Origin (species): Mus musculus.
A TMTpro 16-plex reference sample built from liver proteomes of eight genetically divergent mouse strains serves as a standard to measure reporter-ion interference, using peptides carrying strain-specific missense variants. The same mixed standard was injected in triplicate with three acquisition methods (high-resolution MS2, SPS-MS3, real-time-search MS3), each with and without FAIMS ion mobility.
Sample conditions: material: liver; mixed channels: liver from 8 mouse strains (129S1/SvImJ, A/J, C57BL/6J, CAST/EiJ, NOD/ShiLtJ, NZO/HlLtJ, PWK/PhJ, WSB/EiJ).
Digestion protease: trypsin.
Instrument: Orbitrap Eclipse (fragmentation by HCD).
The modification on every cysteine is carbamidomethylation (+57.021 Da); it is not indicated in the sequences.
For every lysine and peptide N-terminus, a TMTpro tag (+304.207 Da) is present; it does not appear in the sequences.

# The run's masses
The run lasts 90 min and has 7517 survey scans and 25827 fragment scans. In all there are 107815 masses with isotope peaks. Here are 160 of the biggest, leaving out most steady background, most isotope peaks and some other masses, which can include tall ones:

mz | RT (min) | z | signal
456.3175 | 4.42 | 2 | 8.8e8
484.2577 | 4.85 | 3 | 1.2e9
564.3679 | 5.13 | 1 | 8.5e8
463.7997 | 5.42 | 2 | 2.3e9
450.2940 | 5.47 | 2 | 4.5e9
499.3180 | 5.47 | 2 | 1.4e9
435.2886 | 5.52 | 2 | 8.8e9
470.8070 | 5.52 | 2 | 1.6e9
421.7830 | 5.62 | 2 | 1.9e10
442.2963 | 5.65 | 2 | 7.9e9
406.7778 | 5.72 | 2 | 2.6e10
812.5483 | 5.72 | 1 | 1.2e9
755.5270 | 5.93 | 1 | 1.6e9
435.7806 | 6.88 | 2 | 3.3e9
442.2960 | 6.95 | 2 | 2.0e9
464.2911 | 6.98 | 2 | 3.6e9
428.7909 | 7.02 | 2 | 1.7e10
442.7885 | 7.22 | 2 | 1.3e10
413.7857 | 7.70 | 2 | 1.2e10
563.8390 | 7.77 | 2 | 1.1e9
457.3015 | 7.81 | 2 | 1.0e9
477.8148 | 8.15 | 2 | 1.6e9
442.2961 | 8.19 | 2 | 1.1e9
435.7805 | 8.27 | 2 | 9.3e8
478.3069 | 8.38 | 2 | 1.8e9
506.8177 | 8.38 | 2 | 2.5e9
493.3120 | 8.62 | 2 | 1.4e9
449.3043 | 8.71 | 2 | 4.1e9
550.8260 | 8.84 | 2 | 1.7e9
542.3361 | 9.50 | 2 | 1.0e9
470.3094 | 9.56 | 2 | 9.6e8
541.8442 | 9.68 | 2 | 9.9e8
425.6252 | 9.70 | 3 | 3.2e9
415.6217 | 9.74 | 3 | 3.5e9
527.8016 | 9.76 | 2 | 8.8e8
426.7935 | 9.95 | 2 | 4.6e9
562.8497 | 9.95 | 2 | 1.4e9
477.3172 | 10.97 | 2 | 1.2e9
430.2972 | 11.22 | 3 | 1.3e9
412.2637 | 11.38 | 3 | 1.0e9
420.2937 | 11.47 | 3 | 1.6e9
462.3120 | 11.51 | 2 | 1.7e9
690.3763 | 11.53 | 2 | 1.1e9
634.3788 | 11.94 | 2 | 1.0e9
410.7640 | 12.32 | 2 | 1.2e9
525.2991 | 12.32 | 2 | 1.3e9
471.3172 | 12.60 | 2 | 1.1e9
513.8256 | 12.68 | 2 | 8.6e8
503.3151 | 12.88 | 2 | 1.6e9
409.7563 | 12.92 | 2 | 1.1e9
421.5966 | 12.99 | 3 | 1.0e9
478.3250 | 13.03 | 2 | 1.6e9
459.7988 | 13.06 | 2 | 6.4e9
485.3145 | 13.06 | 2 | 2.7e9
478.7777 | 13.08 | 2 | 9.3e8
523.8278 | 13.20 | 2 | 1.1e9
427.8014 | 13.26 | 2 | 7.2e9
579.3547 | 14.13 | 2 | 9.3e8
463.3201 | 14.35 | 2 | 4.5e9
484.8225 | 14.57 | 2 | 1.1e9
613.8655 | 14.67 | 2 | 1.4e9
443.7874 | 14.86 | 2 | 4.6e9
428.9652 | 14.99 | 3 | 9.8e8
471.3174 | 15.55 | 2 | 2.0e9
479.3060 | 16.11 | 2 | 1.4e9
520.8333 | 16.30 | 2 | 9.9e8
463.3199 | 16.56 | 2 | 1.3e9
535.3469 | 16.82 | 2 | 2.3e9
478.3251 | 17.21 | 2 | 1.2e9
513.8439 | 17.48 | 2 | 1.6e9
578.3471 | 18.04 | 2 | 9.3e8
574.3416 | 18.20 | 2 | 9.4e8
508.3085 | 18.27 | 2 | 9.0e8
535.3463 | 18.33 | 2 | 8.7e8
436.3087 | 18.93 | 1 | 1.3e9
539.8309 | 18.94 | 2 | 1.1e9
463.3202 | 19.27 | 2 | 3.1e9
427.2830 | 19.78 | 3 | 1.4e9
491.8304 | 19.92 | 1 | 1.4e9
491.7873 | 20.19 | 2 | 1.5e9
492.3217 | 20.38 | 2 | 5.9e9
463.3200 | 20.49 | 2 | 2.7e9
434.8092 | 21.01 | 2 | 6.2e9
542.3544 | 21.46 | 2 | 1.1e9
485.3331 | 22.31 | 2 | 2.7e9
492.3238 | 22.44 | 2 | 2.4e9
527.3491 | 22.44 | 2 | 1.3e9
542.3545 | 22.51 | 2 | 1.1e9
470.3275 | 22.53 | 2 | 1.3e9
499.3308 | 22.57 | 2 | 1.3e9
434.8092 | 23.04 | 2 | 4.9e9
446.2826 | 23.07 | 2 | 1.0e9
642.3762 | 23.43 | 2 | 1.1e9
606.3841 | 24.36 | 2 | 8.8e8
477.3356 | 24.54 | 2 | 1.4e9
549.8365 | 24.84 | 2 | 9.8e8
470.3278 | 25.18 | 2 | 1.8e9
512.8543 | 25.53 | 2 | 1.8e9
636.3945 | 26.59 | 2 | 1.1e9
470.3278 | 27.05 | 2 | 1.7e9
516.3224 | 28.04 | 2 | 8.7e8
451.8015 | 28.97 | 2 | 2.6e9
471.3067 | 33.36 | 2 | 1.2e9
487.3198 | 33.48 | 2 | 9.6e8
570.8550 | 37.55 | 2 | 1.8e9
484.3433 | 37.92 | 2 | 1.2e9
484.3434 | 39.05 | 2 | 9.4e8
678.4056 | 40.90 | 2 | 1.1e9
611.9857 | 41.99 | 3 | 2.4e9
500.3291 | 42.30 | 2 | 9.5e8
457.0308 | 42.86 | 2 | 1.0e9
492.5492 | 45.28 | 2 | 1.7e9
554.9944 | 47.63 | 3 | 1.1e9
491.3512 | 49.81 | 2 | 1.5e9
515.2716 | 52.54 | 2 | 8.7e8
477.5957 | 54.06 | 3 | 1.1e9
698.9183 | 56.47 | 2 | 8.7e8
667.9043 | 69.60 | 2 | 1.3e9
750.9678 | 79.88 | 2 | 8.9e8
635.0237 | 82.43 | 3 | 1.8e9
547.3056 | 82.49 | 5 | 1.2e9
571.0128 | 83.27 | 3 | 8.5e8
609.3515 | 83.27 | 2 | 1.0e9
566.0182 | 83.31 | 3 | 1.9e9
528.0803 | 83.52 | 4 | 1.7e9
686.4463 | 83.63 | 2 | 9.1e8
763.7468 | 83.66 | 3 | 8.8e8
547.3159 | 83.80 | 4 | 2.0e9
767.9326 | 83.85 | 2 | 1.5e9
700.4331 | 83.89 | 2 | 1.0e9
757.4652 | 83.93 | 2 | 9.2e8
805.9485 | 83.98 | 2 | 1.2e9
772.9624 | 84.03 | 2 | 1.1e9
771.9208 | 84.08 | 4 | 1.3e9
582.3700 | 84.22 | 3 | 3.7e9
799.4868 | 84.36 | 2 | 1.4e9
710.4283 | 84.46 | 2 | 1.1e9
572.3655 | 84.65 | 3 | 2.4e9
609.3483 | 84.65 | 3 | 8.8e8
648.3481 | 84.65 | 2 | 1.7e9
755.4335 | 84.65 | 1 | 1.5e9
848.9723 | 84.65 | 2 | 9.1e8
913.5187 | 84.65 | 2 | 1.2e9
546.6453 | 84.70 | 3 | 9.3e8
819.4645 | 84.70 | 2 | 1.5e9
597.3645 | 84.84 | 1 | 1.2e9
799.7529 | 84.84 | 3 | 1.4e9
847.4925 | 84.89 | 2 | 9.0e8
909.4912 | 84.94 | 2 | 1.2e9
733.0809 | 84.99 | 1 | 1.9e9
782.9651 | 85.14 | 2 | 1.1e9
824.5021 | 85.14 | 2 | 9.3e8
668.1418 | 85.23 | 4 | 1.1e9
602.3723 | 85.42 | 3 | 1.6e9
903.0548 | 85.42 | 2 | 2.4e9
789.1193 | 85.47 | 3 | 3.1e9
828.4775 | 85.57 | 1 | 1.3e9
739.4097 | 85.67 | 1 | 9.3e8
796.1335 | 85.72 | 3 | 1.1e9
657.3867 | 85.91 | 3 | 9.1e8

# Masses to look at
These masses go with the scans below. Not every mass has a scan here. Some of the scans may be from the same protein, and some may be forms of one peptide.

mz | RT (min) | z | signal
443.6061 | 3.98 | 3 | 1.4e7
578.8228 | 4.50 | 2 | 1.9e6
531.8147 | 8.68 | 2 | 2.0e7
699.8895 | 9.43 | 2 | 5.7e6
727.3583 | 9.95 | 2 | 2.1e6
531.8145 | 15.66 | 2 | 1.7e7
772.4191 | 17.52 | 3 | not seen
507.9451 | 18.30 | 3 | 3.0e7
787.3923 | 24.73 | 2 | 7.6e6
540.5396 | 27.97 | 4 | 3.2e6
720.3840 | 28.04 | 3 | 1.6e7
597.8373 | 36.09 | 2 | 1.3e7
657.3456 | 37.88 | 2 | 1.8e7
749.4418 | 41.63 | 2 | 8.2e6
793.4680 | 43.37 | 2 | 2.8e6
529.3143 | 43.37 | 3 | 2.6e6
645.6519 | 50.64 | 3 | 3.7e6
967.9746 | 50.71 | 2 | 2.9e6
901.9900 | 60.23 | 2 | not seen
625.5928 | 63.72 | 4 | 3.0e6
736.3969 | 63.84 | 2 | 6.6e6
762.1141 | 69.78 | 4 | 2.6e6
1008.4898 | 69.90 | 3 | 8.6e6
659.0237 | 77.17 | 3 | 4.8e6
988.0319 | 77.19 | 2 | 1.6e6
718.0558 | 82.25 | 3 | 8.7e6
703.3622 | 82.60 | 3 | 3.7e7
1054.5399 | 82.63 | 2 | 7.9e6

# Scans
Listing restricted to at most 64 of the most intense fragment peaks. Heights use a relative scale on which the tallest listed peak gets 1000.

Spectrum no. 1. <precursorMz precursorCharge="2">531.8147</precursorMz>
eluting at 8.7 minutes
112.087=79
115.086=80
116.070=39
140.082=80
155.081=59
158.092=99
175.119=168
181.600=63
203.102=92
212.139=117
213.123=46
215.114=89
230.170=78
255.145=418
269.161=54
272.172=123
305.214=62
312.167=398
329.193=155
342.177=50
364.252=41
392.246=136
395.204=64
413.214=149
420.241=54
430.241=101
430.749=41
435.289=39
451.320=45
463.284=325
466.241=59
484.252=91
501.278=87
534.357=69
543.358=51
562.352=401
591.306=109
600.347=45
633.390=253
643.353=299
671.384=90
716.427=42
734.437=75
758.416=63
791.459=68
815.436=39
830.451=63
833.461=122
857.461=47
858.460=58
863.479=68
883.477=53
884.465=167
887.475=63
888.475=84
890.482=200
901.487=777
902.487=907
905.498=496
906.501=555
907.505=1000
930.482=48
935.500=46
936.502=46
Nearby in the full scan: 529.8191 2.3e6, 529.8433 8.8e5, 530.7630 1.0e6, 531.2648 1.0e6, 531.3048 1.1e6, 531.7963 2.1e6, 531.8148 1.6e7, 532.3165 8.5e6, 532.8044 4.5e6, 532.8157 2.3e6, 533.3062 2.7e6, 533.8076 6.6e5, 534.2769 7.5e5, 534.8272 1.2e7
Best candidate: SAVATGPR (99%)
Fragment ions:
imm(R-NH3) 112.087
y1-NH3 158.092
y1 175.119
y2-NH3 255.145
y2 272.172
intact tag 305.214
y3-NH3 312.167
y3 329.193
a1 364.252
b1 392.246
y4-NH3 413.214
y4 430.241
a2 435.289
b2 463.284
y5-NH3 484.252
y5 501.278
a3 534.357
b3 562.352
y6 600.347
b4 633.390
y7 671.384
b5-H2O 716.427
b5 734.437
b6 791.459

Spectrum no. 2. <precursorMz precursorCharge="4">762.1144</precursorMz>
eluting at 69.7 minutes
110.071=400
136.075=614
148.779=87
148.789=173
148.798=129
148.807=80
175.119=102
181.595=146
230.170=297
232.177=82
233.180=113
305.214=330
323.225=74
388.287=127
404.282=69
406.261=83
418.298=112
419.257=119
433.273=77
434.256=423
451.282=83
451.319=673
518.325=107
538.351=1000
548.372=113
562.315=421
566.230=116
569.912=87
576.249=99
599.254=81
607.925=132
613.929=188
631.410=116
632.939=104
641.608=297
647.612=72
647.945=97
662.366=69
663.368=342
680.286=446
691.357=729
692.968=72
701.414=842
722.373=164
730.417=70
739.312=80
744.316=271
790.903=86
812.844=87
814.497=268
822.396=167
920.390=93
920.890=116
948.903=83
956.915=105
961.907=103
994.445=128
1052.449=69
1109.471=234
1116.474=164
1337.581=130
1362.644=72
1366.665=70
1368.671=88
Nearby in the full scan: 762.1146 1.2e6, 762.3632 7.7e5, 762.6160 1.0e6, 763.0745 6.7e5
Best candidate: unidentified

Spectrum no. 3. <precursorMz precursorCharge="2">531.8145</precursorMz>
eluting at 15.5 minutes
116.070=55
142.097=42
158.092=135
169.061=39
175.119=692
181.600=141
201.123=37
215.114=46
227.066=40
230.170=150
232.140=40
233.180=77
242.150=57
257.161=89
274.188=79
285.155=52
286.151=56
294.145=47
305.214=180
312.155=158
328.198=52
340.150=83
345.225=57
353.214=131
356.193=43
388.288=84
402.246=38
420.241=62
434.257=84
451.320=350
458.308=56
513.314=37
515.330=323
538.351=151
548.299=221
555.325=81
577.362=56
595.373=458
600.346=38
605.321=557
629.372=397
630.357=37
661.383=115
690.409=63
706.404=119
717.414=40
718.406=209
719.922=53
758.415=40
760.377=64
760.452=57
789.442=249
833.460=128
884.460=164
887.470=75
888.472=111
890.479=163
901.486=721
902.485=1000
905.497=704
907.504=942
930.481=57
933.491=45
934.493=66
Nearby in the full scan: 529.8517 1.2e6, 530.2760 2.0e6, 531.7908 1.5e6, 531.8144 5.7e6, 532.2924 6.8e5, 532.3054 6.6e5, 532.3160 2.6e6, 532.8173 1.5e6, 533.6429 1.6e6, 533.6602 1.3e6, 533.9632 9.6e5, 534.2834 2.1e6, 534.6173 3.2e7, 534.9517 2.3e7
Best candidate: EGNIAVR (95%)
Fragment ions:
y1-NH3 158.092
y1 175.119
y2-NH3 257.161
y2 274.188
internal GNI 285.155
intact tag 305.214
y3-NH3 328.198
y3 345.225
internal GNIA 356.193
b1 434.257
y4 458.308
y5-NH3 555.325
b3 605.321
y6 629.372
a4 690.409
b4 718.406
b5 789.442

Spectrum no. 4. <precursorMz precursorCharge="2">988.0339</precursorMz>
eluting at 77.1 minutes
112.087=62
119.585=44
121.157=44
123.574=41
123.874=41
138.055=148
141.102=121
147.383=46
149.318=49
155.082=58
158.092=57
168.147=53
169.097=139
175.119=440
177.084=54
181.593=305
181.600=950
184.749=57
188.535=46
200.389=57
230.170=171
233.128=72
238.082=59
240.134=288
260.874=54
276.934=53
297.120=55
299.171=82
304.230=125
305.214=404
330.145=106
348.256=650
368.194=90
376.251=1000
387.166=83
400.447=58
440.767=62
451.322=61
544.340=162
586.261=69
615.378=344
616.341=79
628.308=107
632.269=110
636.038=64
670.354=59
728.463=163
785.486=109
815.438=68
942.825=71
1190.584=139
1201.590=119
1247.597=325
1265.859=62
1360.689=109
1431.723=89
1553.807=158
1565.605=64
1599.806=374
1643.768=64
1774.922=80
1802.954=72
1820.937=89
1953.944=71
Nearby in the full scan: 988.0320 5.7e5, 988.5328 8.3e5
Best candidate: APAAIGPYS(+27.99)QAVQVDR (85%); other (15%)
Fragment ions:
imm(R-NH3) 112.087
internal PA-CO 141.102
internal GP 155.082
y1-NH3 158.092
internal PA 169.097
y1 175.119
internal PAA 240.134
internal QAV 299.171
intact tag 305.214
a1 348.256
b1 376.251
b3 544.340
b4 615.378
y5 616.341
y6-NH3 670.354
b5 728.463
b6 785.486
y7 815.438
y10 1190.584
y11 1247.597
y12 1360.689
y13 1431.723
y15 1599.806

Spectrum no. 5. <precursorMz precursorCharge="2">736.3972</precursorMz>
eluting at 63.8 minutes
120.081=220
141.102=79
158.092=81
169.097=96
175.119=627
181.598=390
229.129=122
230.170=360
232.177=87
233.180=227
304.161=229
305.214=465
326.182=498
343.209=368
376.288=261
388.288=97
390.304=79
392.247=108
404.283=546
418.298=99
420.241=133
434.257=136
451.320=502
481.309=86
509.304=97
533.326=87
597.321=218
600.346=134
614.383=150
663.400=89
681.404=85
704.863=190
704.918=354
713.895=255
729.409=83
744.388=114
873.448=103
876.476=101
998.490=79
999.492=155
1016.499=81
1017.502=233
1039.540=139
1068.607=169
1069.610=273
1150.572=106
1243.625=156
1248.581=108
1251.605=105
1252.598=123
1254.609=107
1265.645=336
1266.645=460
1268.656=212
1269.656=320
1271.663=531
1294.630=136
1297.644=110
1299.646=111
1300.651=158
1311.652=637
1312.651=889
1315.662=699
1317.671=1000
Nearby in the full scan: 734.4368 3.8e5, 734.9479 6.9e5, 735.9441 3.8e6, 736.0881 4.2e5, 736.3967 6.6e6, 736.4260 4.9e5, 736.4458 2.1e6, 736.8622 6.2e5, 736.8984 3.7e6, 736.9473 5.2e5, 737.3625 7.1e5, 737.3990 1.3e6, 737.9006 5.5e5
Best candidate: T(+27.99)YFQGSLPAR (90%)
Fragment ions:
imm(F) 120.081
y1-NH3 158.092
y1 175.119
y2-NH3 229.129
intact tag 305.214
y3-NH3 326.182
y3 343.209
b1 434.257
b2 597.321
y6 600.346
b3 744.388
b6-H2O 998.490
b6 1016.499

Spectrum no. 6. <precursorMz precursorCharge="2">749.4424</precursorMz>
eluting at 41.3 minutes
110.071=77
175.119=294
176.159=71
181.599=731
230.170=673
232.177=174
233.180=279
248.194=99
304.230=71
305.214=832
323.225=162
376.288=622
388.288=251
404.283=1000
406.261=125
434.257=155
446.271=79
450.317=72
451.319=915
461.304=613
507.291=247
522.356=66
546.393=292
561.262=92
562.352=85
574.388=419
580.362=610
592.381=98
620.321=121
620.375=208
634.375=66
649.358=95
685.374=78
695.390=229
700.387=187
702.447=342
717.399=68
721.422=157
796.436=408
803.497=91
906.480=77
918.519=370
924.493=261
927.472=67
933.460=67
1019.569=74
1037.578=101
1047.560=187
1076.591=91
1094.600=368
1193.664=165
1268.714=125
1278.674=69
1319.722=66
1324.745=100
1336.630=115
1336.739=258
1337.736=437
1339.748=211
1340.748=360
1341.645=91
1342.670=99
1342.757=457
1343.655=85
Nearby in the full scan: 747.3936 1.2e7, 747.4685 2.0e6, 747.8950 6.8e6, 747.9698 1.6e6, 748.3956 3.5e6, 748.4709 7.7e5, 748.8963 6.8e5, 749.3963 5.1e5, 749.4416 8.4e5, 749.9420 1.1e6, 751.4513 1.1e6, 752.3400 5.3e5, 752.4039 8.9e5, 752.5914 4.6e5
Best candidate: VGIQTDEK (99%)
Fragment ions:
intact tag 305.214
a1 376.288
b1 404.283
y1 451.319
b2 461.304
a3 546.393
y2-H2O 562.352
b3 574.388
y2 580.362
y3 695.390
b4 702.447
y4 796.436
b5 803.497
y5-H2O 906.480
b6 918.519
y5 924.493
y6-H2O 1019.569
y6 1037.578
b7 1047.560
y7-H2O 1076.591
y7 1094.600

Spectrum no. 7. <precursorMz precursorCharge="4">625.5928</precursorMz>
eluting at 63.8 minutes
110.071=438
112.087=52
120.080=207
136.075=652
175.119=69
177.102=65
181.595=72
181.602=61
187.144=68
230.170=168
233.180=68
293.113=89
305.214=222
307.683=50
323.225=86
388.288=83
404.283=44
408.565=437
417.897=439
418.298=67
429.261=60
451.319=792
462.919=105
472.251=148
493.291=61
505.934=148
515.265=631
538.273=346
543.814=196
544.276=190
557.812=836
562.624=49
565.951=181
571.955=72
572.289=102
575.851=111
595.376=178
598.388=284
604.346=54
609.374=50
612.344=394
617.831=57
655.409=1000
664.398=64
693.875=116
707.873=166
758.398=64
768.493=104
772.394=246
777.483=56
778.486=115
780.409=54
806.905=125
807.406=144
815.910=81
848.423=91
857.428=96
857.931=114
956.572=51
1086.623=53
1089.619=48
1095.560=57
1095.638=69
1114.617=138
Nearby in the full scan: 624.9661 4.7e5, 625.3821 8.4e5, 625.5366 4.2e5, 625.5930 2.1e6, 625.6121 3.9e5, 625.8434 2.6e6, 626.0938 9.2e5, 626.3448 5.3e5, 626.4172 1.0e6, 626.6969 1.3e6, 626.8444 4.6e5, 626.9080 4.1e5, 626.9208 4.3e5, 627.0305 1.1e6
Best candidate: IRPGEQEHYESTIGFK (99%)
Fragment ions:
imm(H) 110.071
imm(R-NH3) 112.087
imm(F) 120.080
imm(Y) 136.075
internal YE 293.113
intact tag 305.214
b8+++ 417.897
b1 418.298
b5++ 429.261
y1 451.319
b9+++ 472.251
b6++ 493.291
b10+++ 515.265
b11+++ 544.276
b7++ 557.812
y2 598.388
b8-NH3++ 617.831
y3 655.409
b9++ 707.873
y4 768.493
b10++ 772.394
b11-H2O++ 806.905
b11-H2O++ isotope 807.406
b11++ 815.910
b12-H2O++ 857.428
b12-H2O++ isotope 857.931
y6 956.572
a7 1086.623
b7 1114.617

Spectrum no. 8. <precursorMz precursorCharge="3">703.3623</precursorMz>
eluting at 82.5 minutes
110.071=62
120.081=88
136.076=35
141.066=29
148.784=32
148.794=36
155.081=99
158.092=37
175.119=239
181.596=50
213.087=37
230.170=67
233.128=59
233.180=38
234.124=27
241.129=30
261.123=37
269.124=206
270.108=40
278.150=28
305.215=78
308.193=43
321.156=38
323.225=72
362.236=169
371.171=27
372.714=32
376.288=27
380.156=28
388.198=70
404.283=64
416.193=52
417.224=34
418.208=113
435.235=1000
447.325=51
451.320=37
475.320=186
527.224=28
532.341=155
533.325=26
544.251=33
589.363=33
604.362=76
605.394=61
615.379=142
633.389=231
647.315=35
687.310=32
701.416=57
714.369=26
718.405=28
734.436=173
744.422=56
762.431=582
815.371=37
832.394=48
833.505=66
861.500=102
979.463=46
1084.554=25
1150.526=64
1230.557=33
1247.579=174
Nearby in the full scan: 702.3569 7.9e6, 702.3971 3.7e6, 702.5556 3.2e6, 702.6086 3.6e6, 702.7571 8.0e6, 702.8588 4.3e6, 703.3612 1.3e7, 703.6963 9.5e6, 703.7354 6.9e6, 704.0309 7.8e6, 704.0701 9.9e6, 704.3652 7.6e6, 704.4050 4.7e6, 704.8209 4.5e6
Best candidate: GLGTEVPGNFQGPDPYR (99%)
Fragment ions:
imm(F) 120.081
imm(Y) 136.076
internal PG 155.081
y1-NH3 158.092
y1 175.119
internal PD 213.087
internal PY-CO 233.128
internal PY 261.123
internal PGN 269.124
internal GPD 270.108
intact tag 305.215
y2-NH3 321.156
b1 362.236
internal PGNF 416.193
y3-H2O 417.224
y3-NH3 418.208
y3 435.235
a2 447.325
b2 475.320
b3 532.341
internal PGNFQ 544.251
a4 605.394
b4-H2O 615.379
b4 633.389
y5 647.315
y6-NH3 687.310
a5 734.436
b5-H2O 744.422
b5 762.431
y7-NH3 815.371
y7 832.394
a6 833.505
b6 861.500
y8 979.463
y10 1150.526
y11-NH3 1230.557
y11 1247.579

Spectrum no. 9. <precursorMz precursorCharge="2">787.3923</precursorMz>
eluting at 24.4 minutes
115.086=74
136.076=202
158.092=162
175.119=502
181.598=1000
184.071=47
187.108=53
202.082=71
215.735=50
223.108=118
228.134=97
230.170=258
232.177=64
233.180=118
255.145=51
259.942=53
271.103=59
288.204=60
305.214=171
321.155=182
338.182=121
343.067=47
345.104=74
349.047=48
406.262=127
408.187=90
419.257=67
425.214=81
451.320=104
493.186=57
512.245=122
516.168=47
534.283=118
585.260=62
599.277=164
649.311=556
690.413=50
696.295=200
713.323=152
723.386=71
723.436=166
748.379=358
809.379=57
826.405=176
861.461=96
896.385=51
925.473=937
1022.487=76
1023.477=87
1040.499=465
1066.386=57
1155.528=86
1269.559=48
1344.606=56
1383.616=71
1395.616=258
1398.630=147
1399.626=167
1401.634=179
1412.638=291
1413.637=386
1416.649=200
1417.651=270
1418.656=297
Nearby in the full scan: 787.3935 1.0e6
Best candidate: NDDVINSSSYR (99%)
Fragment ions:
imm(Y) 136.076
y1-NH3 158.092
y1 175.119
internal NS-H2O 184.071
internal NS 202.082
internal IN 228.134
intact tag 305.214
y2-NH3 321.155
y2 338.182
y3-NH3 408.187
b1 419.257
y3 425.214
y4 512.245
b2 534.283
y5 599.277
b3 649.311
y6-NH3 696.295
y6 713.323
b4 748.379
y7-NH3 809.379
y7 826.405
b5 861.461
y8 925.473
y9-H2O 1022.487
y9-NH3 1023.477
y9 1040.499
y10 1155.528

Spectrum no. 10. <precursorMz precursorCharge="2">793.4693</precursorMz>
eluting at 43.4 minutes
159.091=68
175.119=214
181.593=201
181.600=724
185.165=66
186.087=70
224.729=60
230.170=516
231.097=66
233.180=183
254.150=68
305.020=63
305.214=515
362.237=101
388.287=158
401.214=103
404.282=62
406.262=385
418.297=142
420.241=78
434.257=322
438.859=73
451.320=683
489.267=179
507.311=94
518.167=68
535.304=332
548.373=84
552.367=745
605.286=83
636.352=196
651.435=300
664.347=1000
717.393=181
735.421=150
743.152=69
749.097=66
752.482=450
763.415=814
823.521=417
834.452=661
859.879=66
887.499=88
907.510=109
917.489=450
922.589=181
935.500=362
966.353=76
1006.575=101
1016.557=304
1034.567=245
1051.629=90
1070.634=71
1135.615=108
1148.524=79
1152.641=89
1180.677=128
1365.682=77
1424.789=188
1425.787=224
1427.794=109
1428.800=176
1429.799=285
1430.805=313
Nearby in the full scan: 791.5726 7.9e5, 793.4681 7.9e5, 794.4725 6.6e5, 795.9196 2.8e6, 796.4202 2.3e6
Best candidate: TEEVATVTK (99%)
Fragment ions:
intact tag 305.214
b1 406.262
y1 451.320
a2 507.311
b2 535.304
y2 552.367
a3 636.352
y3 651.435
b3 664.347
a4 735.421
y4 752.482
b4 763.415
y5 823.521
b5 834.452
a6 907.510
b6-H2O 917.489
y6 922.589
b6 935.500
a7 1006.575
b7-H2O 1016.557
b7 1034.567
y7 1051.629
b8 1135.615
y8 1180.677

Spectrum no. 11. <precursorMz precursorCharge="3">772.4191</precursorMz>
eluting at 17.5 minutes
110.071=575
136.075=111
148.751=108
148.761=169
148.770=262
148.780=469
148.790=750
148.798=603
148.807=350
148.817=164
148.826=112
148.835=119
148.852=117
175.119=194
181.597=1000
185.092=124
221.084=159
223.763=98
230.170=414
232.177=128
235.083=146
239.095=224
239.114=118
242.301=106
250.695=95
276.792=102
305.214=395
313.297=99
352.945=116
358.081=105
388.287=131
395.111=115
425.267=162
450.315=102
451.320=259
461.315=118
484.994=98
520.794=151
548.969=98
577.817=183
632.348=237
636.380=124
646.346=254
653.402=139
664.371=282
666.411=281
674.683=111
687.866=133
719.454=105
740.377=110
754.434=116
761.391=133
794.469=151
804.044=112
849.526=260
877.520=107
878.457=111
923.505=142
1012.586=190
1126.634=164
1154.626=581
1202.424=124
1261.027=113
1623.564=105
Best candidate: RGYPVYNHTEQTNK (99%)
Fragment ions:
imm(H) 110.071
imm(Y) 136.075
intact tag 305.214
y1 451.320
b1 461.315
b6++ 520.794
b7++ 577.817
b8++ 646.346
a3 653.402
b3-NH3 664.371
y3 666.411
b9-H2O++ 687.866
b10++ 761.391
y4 794.469
a5 849.526
b5 877.520
y5 923.505
a7 1126.634
b7 1154.626

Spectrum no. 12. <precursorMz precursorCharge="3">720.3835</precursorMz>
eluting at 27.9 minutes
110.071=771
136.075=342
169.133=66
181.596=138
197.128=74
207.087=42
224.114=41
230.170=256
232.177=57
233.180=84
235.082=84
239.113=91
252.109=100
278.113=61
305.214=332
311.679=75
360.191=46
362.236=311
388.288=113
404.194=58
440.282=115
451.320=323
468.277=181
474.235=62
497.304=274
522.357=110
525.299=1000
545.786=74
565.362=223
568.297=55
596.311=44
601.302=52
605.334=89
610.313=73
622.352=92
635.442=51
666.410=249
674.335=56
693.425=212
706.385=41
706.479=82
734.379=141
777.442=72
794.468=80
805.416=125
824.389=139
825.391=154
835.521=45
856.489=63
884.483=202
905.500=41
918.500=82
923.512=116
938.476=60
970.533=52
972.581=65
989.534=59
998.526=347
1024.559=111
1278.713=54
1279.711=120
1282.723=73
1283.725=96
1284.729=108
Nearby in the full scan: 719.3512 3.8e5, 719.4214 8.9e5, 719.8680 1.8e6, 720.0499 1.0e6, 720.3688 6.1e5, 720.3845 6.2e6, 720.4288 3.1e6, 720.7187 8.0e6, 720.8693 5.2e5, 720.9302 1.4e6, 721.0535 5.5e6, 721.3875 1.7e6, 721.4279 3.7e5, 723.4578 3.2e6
Against scan 11, this peptide measures about 156.11 Da lighter. Recurring here: that scan's y1, y3, y4 and y5. Shifted by that mass, divided by the ion's charge: scan 11's b7 to 998.526 (b6 here), b8++ to 568.297 (b7++ here).
Best candidate: GYPVYNHTEQTNK (99%)
Fragment ions:
imm(H) 110.071
imm(Y) 136.075
internal PV-CO 169.133
internal PV 197.128
internal NH-CO 224.114
internal HT 239.113
internal NH 252.109
internal YN 278.113
intact tag 305.214
internal YPV 360.191
b1 362.236
y1 451.320
internal PVYN 474.235
a2 497.304
b2 525.299
y2 565.362
b7++ 568.297
b8-NH3++ 610.313
b3 622.352
y3 666.410
b9-H2O++ 674.335
y4-NH3 777.442
y4 794.468
a5 856.489
b5 884.483
y5-H2O 905.500
y5 923.512
a6 970.533
b6 998.526
y6 1024.559

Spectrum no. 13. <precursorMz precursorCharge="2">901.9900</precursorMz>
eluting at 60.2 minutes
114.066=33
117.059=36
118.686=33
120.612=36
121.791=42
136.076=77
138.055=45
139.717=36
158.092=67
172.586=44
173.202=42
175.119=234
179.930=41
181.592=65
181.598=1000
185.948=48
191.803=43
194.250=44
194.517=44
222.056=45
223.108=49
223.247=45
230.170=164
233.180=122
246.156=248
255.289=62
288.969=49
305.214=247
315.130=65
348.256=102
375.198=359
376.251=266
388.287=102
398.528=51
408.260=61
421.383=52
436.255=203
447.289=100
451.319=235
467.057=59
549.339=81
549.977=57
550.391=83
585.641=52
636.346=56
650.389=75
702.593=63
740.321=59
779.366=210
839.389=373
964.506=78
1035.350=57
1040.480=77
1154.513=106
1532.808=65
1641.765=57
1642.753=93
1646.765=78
Best candidate: AAGCDFNNVVK (99%)
Fragment ions:
intact tag 305.214
a1 348.256
b1 376.251
b2 447.289
y1 451.319
y2 550.391
b5 779.366
b7 1040.480
b8 1154.513
Apparently also in the isolation window: MLTAQDVSYDEAR/2 at m/z 901.95, with y1 175.119, y2 246.156, y3 375.198, b2 549.339, b3 650.389, y6 740.321, y7 839.389, b6 964.506

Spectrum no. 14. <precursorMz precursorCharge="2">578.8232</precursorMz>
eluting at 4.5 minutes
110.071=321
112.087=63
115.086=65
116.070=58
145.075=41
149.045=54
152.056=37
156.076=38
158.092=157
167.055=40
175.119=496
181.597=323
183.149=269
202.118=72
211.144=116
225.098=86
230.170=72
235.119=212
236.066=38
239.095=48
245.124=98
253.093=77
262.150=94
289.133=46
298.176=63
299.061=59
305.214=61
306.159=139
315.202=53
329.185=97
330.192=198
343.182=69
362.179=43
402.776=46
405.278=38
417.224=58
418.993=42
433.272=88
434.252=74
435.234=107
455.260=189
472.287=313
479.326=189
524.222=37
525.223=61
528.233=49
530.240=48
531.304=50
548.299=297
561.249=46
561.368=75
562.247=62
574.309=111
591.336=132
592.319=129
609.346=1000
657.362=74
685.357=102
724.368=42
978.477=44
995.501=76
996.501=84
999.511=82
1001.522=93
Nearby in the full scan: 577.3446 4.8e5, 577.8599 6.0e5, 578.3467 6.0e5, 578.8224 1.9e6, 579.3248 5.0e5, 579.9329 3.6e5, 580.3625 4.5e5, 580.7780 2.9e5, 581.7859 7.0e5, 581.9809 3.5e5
Best candidate: QDHPISR (99%)
Fragment ions:
imm(H) 110.071
imm(R-NH3) 112.087
y1-NH3 158.092
y1 175.119
internal PI-CO 183.149
internal PI 211.144
internal DH-CO 225.098
internal HP 235.119
y2-NH3 245.124
internal DH 253.093
y2 262.150
internal PIS 298.176
intact tag 305.214
a1 405.278
b1 433.272
internal HPIS 435.234
y4-NH3 455.260
y4 472.287
b2 548.299
y5-H2O 591.336
y5-NH3 592.319
y5 609.346
a3 657.362
b3 685.357
y6 724.368

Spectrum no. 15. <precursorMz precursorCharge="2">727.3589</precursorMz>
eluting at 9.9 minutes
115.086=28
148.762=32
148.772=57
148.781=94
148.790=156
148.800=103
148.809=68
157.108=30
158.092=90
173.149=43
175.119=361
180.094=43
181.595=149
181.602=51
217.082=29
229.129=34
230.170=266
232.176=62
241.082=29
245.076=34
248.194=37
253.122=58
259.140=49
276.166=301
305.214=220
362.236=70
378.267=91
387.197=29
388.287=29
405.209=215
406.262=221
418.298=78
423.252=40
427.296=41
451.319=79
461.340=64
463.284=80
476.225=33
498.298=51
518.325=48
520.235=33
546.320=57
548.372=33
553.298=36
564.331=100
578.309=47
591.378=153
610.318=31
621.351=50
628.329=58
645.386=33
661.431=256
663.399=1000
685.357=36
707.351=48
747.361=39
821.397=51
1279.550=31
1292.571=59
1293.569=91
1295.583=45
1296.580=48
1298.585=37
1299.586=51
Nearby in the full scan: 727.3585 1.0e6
Best candidate: GSEENLDETR (99%)
Fragment ions:
y1-H2O 157.108
y1-NH3 158.092
y1 175.119
y2-NH3 259.140
y2 276.166
intact tag 305.214
b1 362.236
y3-H2O 387.197
y3 405.209
y4 520.235
b3 578.309
b4 707.351
y6 747.361
b5 821.397

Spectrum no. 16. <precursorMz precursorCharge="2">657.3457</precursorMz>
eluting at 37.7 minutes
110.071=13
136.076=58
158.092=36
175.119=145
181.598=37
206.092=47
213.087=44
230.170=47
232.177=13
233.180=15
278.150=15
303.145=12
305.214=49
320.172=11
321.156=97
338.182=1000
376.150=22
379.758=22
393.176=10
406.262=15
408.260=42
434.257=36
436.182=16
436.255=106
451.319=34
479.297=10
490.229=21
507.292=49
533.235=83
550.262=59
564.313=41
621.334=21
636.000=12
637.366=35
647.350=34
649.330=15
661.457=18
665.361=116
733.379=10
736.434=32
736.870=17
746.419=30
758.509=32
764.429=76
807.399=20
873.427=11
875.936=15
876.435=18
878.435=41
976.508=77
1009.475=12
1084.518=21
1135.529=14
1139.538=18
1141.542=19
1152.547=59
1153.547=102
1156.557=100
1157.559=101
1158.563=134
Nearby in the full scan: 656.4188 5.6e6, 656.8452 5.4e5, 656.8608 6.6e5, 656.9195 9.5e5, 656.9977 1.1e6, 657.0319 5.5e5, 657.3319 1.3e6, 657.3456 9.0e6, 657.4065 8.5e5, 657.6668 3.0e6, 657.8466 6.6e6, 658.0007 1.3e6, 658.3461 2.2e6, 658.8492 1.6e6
Best candidate: MAGTVPDYR (99%)
Fragment ions:
imm(Y) 136.076
y1-NH3 158.092
y1 175.119
internal PD 213.087
intact tag 305.214
y2-H2O 320.172
y2-NH3 321.156
y2 338.182
internal PDY 376.150
a1 408.260
y3-NH3 436.182
b1 436.255
a2 479.297
b2 507.292
y4-NH3 533.235
y4 550.262
b3 564.313
a4 637.366
b4-H2O 647.350
y5 649.330
b4 665.361
a5 736.434
b5-H2O 746.419
b5 764.429
y7 807.399
y8 878.435
b7 976.508

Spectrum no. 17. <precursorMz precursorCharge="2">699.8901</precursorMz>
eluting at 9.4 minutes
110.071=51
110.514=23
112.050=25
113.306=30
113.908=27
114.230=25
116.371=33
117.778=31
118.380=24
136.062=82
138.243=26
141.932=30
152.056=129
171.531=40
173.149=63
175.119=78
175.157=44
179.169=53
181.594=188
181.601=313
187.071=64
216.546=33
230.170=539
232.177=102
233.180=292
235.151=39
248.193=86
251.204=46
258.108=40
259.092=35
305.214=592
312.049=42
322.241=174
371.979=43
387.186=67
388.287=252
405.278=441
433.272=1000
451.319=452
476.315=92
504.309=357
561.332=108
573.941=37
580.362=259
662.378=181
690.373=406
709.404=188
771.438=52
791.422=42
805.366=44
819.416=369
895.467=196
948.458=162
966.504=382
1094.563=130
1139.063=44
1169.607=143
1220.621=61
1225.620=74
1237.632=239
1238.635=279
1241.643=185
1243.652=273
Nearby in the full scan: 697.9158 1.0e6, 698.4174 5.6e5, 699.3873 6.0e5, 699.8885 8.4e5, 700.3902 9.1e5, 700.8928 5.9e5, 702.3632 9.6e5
Best candidate: QAGEEEK (99%)
Fragment ions:
internal GE 187.071
internal AGE 258.108
internal EE 259.092
intact tag 305.214
a1 405.278
b1 433.272
y1 451.319
a2 476.315
b2 504.309
b3 561.332
y2 580.362
a4 662.378
b4 690.373
y3 709.404
a5 791.422
b5 819.416
y5 895.467
b6 948.458
y6 966.504

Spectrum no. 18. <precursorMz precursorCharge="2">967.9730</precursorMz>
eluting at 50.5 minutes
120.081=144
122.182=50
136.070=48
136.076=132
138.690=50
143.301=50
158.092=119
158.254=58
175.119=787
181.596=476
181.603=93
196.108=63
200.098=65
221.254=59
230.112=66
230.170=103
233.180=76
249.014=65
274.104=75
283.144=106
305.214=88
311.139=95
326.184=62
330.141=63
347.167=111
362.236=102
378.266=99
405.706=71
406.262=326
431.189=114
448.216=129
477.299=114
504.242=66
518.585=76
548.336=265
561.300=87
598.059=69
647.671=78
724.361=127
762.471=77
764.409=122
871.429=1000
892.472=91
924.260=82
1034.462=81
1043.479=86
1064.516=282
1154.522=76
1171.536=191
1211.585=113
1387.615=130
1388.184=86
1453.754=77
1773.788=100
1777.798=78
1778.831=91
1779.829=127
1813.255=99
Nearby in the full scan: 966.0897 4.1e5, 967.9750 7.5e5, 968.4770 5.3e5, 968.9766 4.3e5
Best candidate: TAASEQGDFYITGDR (99%)
Fragment ions:
imm(F) 120.081
imm(Y) 136.076
y1-NH3 158.092
y1 175.119
internal AAS 230.112
internal TGD 274.104
internal FY-CO 283.144
intact tag 305.214
internal FY 311.139
y3-NH3 330.141
y3 347.167
a1 378.266
b1 406.262
y4-NH3 431.189
y4 448.216
b2 477.299
b3 548.336
y5 561.300
y6 724.361
b5 764.409
y7 871.429
b6 892.472
y9 1043.479
b8 1064.516
y10 1171.536
b9 1211.585
y12 1387.615

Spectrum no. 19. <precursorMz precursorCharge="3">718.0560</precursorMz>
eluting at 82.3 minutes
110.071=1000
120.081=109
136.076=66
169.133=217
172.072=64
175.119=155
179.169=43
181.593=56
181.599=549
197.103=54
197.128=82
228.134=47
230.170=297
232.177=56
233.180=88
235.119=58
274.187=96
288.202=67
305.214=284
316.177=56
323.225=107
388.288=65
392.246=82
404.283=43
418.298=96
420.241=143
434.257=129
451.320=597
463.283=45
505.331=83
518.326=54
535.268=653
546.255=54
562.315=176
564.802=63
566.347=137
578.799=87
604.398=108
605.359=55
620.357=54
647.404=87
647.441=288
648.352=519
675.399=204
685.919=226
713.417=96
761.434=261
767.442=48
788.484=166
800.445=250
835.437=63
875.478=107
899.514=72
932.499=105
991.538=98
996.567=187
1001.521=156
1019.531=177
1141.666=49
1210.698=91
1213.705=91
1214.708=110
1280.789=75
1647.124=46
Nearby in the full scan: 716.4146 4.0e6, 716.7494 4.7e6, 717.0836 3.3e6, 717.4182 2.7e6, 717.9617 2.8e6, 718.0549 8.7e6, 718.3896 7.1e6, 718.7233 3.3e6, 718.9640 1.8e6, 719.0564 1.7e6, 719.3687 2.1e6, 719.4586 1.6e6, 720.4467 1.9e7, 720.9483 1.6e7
Best candidate: DDILNGSHPVSFDK (99%)
Fragment ions:
imm(H) 110.071
imm(F) 120.081
internal PV-CO 169.133
internal NG 172.072
internal PV 197.128
internal LN 228.134
internal HP 235.119
intact tag 305.214
a1 392.246
b1 420.241
y1 451.320
b2 535.268
internal PVSFD 546.255
y2 566.347
b8++ 578.799
a3 620.357
b3 648.352
y3 713.417
b4 761.434
y4 800.445
b5 875.478
y5 899.514
b6 932.499
a7 991.538
y6 996.567
b7-H2O 1001.521
b7 1019.531

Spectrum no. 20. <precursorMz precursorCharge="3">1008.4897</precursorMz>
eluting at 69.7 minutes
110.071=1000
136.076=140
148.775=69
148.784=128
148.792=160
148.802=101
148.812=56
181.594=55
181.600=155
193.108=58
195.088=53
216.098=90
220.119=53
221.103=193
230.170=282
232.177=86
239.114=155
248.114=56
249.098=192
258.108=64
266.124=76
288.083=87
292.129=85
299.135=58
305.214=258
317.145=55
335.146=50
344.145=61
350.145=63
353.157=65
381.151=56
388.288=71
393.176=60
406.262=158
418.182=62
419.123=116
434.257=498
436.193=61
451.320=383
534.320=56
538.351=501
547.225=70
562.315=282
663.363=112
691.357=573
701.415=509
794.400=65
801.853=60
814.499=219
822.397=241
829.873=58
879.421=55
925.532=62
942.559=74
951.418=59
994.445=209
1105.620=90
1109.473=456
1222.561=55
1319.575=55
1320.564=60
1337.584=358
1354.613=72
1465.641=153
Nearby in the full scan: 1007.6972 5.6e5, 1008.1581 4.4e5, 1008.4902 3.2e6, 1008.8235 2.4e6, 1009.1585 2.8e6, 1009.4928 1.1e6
Best candidate: EQEMGDDLDQHTNTYQIYSK (99%)
Fragment ions:
imm(H) 110.071
imm(Y) 136.076
internal TN 216.098
internal HT-H2O 221.103
internal HT 239.114
internal QE 258.108
internal QH 266.124
internal GDD 288.083
internal YQ 292.129
internal TNT-H2O 299.135
intact tag 305.214
internal TNT 317.145
internal HTN-H2O 335.146
internal DDL 344.145
internal HTN 353.157
internal DQH 381.151
internal TYQ 393.176
a1 406.262
internal MGDD 419.123
b1 434.257
y1 451.320
a2 534.320
y2 538.351
b2 562.315
a3 663.363
b3 691.357
y3 701.415
a4 794.400
b11++ 801.853
y4 814.499
b4 822.397
b5 879.421
y5-NH3 925.532
y5 942.559
b14-NH3++ 951.418
b6 994.445
y6 1105.620
b7 1109.473
b8 1222.561
b9-H2O 1319.575
b9-NH3 1320.564
b9 1337.584
b10 1465.641

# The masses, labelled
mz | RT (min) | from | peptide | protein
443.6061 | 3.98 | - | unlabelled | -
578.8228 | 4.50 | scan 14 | QDHPISR | Bckdha
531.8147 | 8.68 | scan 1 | SAVATGPR | Cenpv
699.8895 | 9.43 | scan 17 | QAGEEEK | Abcf1 (or a close relative)
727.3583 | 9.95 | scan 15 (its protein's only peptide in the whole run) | GSEENLDETR | Add1 (rests on one peptide)
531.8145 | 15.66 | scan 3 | EGNIAVR | Acsm5
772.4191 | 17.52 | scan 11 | RGYPVYNHTEQTNK | Gm4952
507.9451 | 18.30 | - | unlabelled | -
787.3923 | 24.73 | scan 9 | NDDVINSSSYR | Acsm5
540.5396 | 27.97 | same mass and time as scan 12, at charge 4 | GYPVYNHTEQTNK | Gm4952
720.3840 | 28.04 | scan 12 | GYPVYNHTEQTNK | Gm4952
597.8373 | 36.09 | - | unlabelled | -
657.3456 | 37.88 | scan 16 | MAGTVPDYR | Gm4952
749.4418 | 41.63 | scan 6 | VGIQTDEK | Gsr
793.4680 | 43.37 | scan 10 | TEEVATVTK | Epb41
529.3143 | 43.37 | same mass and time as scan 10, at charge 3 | TEEVATVTK | Epb41
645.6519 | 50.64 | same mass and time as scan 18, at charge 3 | TAASEQGDFYITGDR | Acsm5
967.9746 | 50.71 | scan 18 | TAASEQGDFYITGDR | Acsm5
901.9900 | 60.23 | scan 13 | AAGCDFNNVVK | Rida
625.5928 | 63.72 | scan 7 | IRPGEQEHYESTIGFK | Epb41
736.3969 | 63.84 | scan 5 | T(+27.99)YFQGSLPAR | Rida
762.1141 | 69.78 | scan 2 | unlabelled | -
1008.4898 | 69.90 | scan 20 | EQEMGDDLDQHTNTYQIYSK | Gm4952
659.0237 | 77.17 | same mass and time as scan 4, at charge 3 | APAAIGPYS(+27.99)QAVQVDR | Rida
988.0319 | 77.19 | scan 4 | APAAIGPYS(+27.99)QAVQVDR | Rida
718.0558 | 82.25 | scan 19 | DDILNGSHPVSFDK | Tln1
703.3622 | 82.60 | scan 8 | GLGTEVPGNFQGPDPYR | Tmem205
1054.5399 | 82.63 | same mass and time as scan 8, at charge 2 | GLGTEVPGNFQGPDPYR | Tmem205

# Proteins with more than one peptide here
- Scans 3, 9 and 18: 3 peptides of Acyl-coenzyme A synthetase ACSM5, mitochondrial (Acsm5, Q8BGA8). These scans cover residues 415-421, 441-455 and 470-480 of its 578 residues.
- Scans 4, 5 and 13: 3 peptides of 2-iminobutanoate/2-iminopropanoate deaminase (Rida, P52760). These scans cover residues 14-29, 68-78 and 98-107 of its 135 residues.
- Scans 7 and 10: 2 peptides of Protein 4.1 (Epb41, A0A068WAQ5). These scans cover residues 242-257 and 486-494 of its 765 residues.
- Scans 11, 12, 16 and 20: 4 peptides of Glycine N-acyltransferase-like protein (Gm4952, Q5FW57). These scans cover residues 61-80, 230-238 and 257-270 of its 296 residues.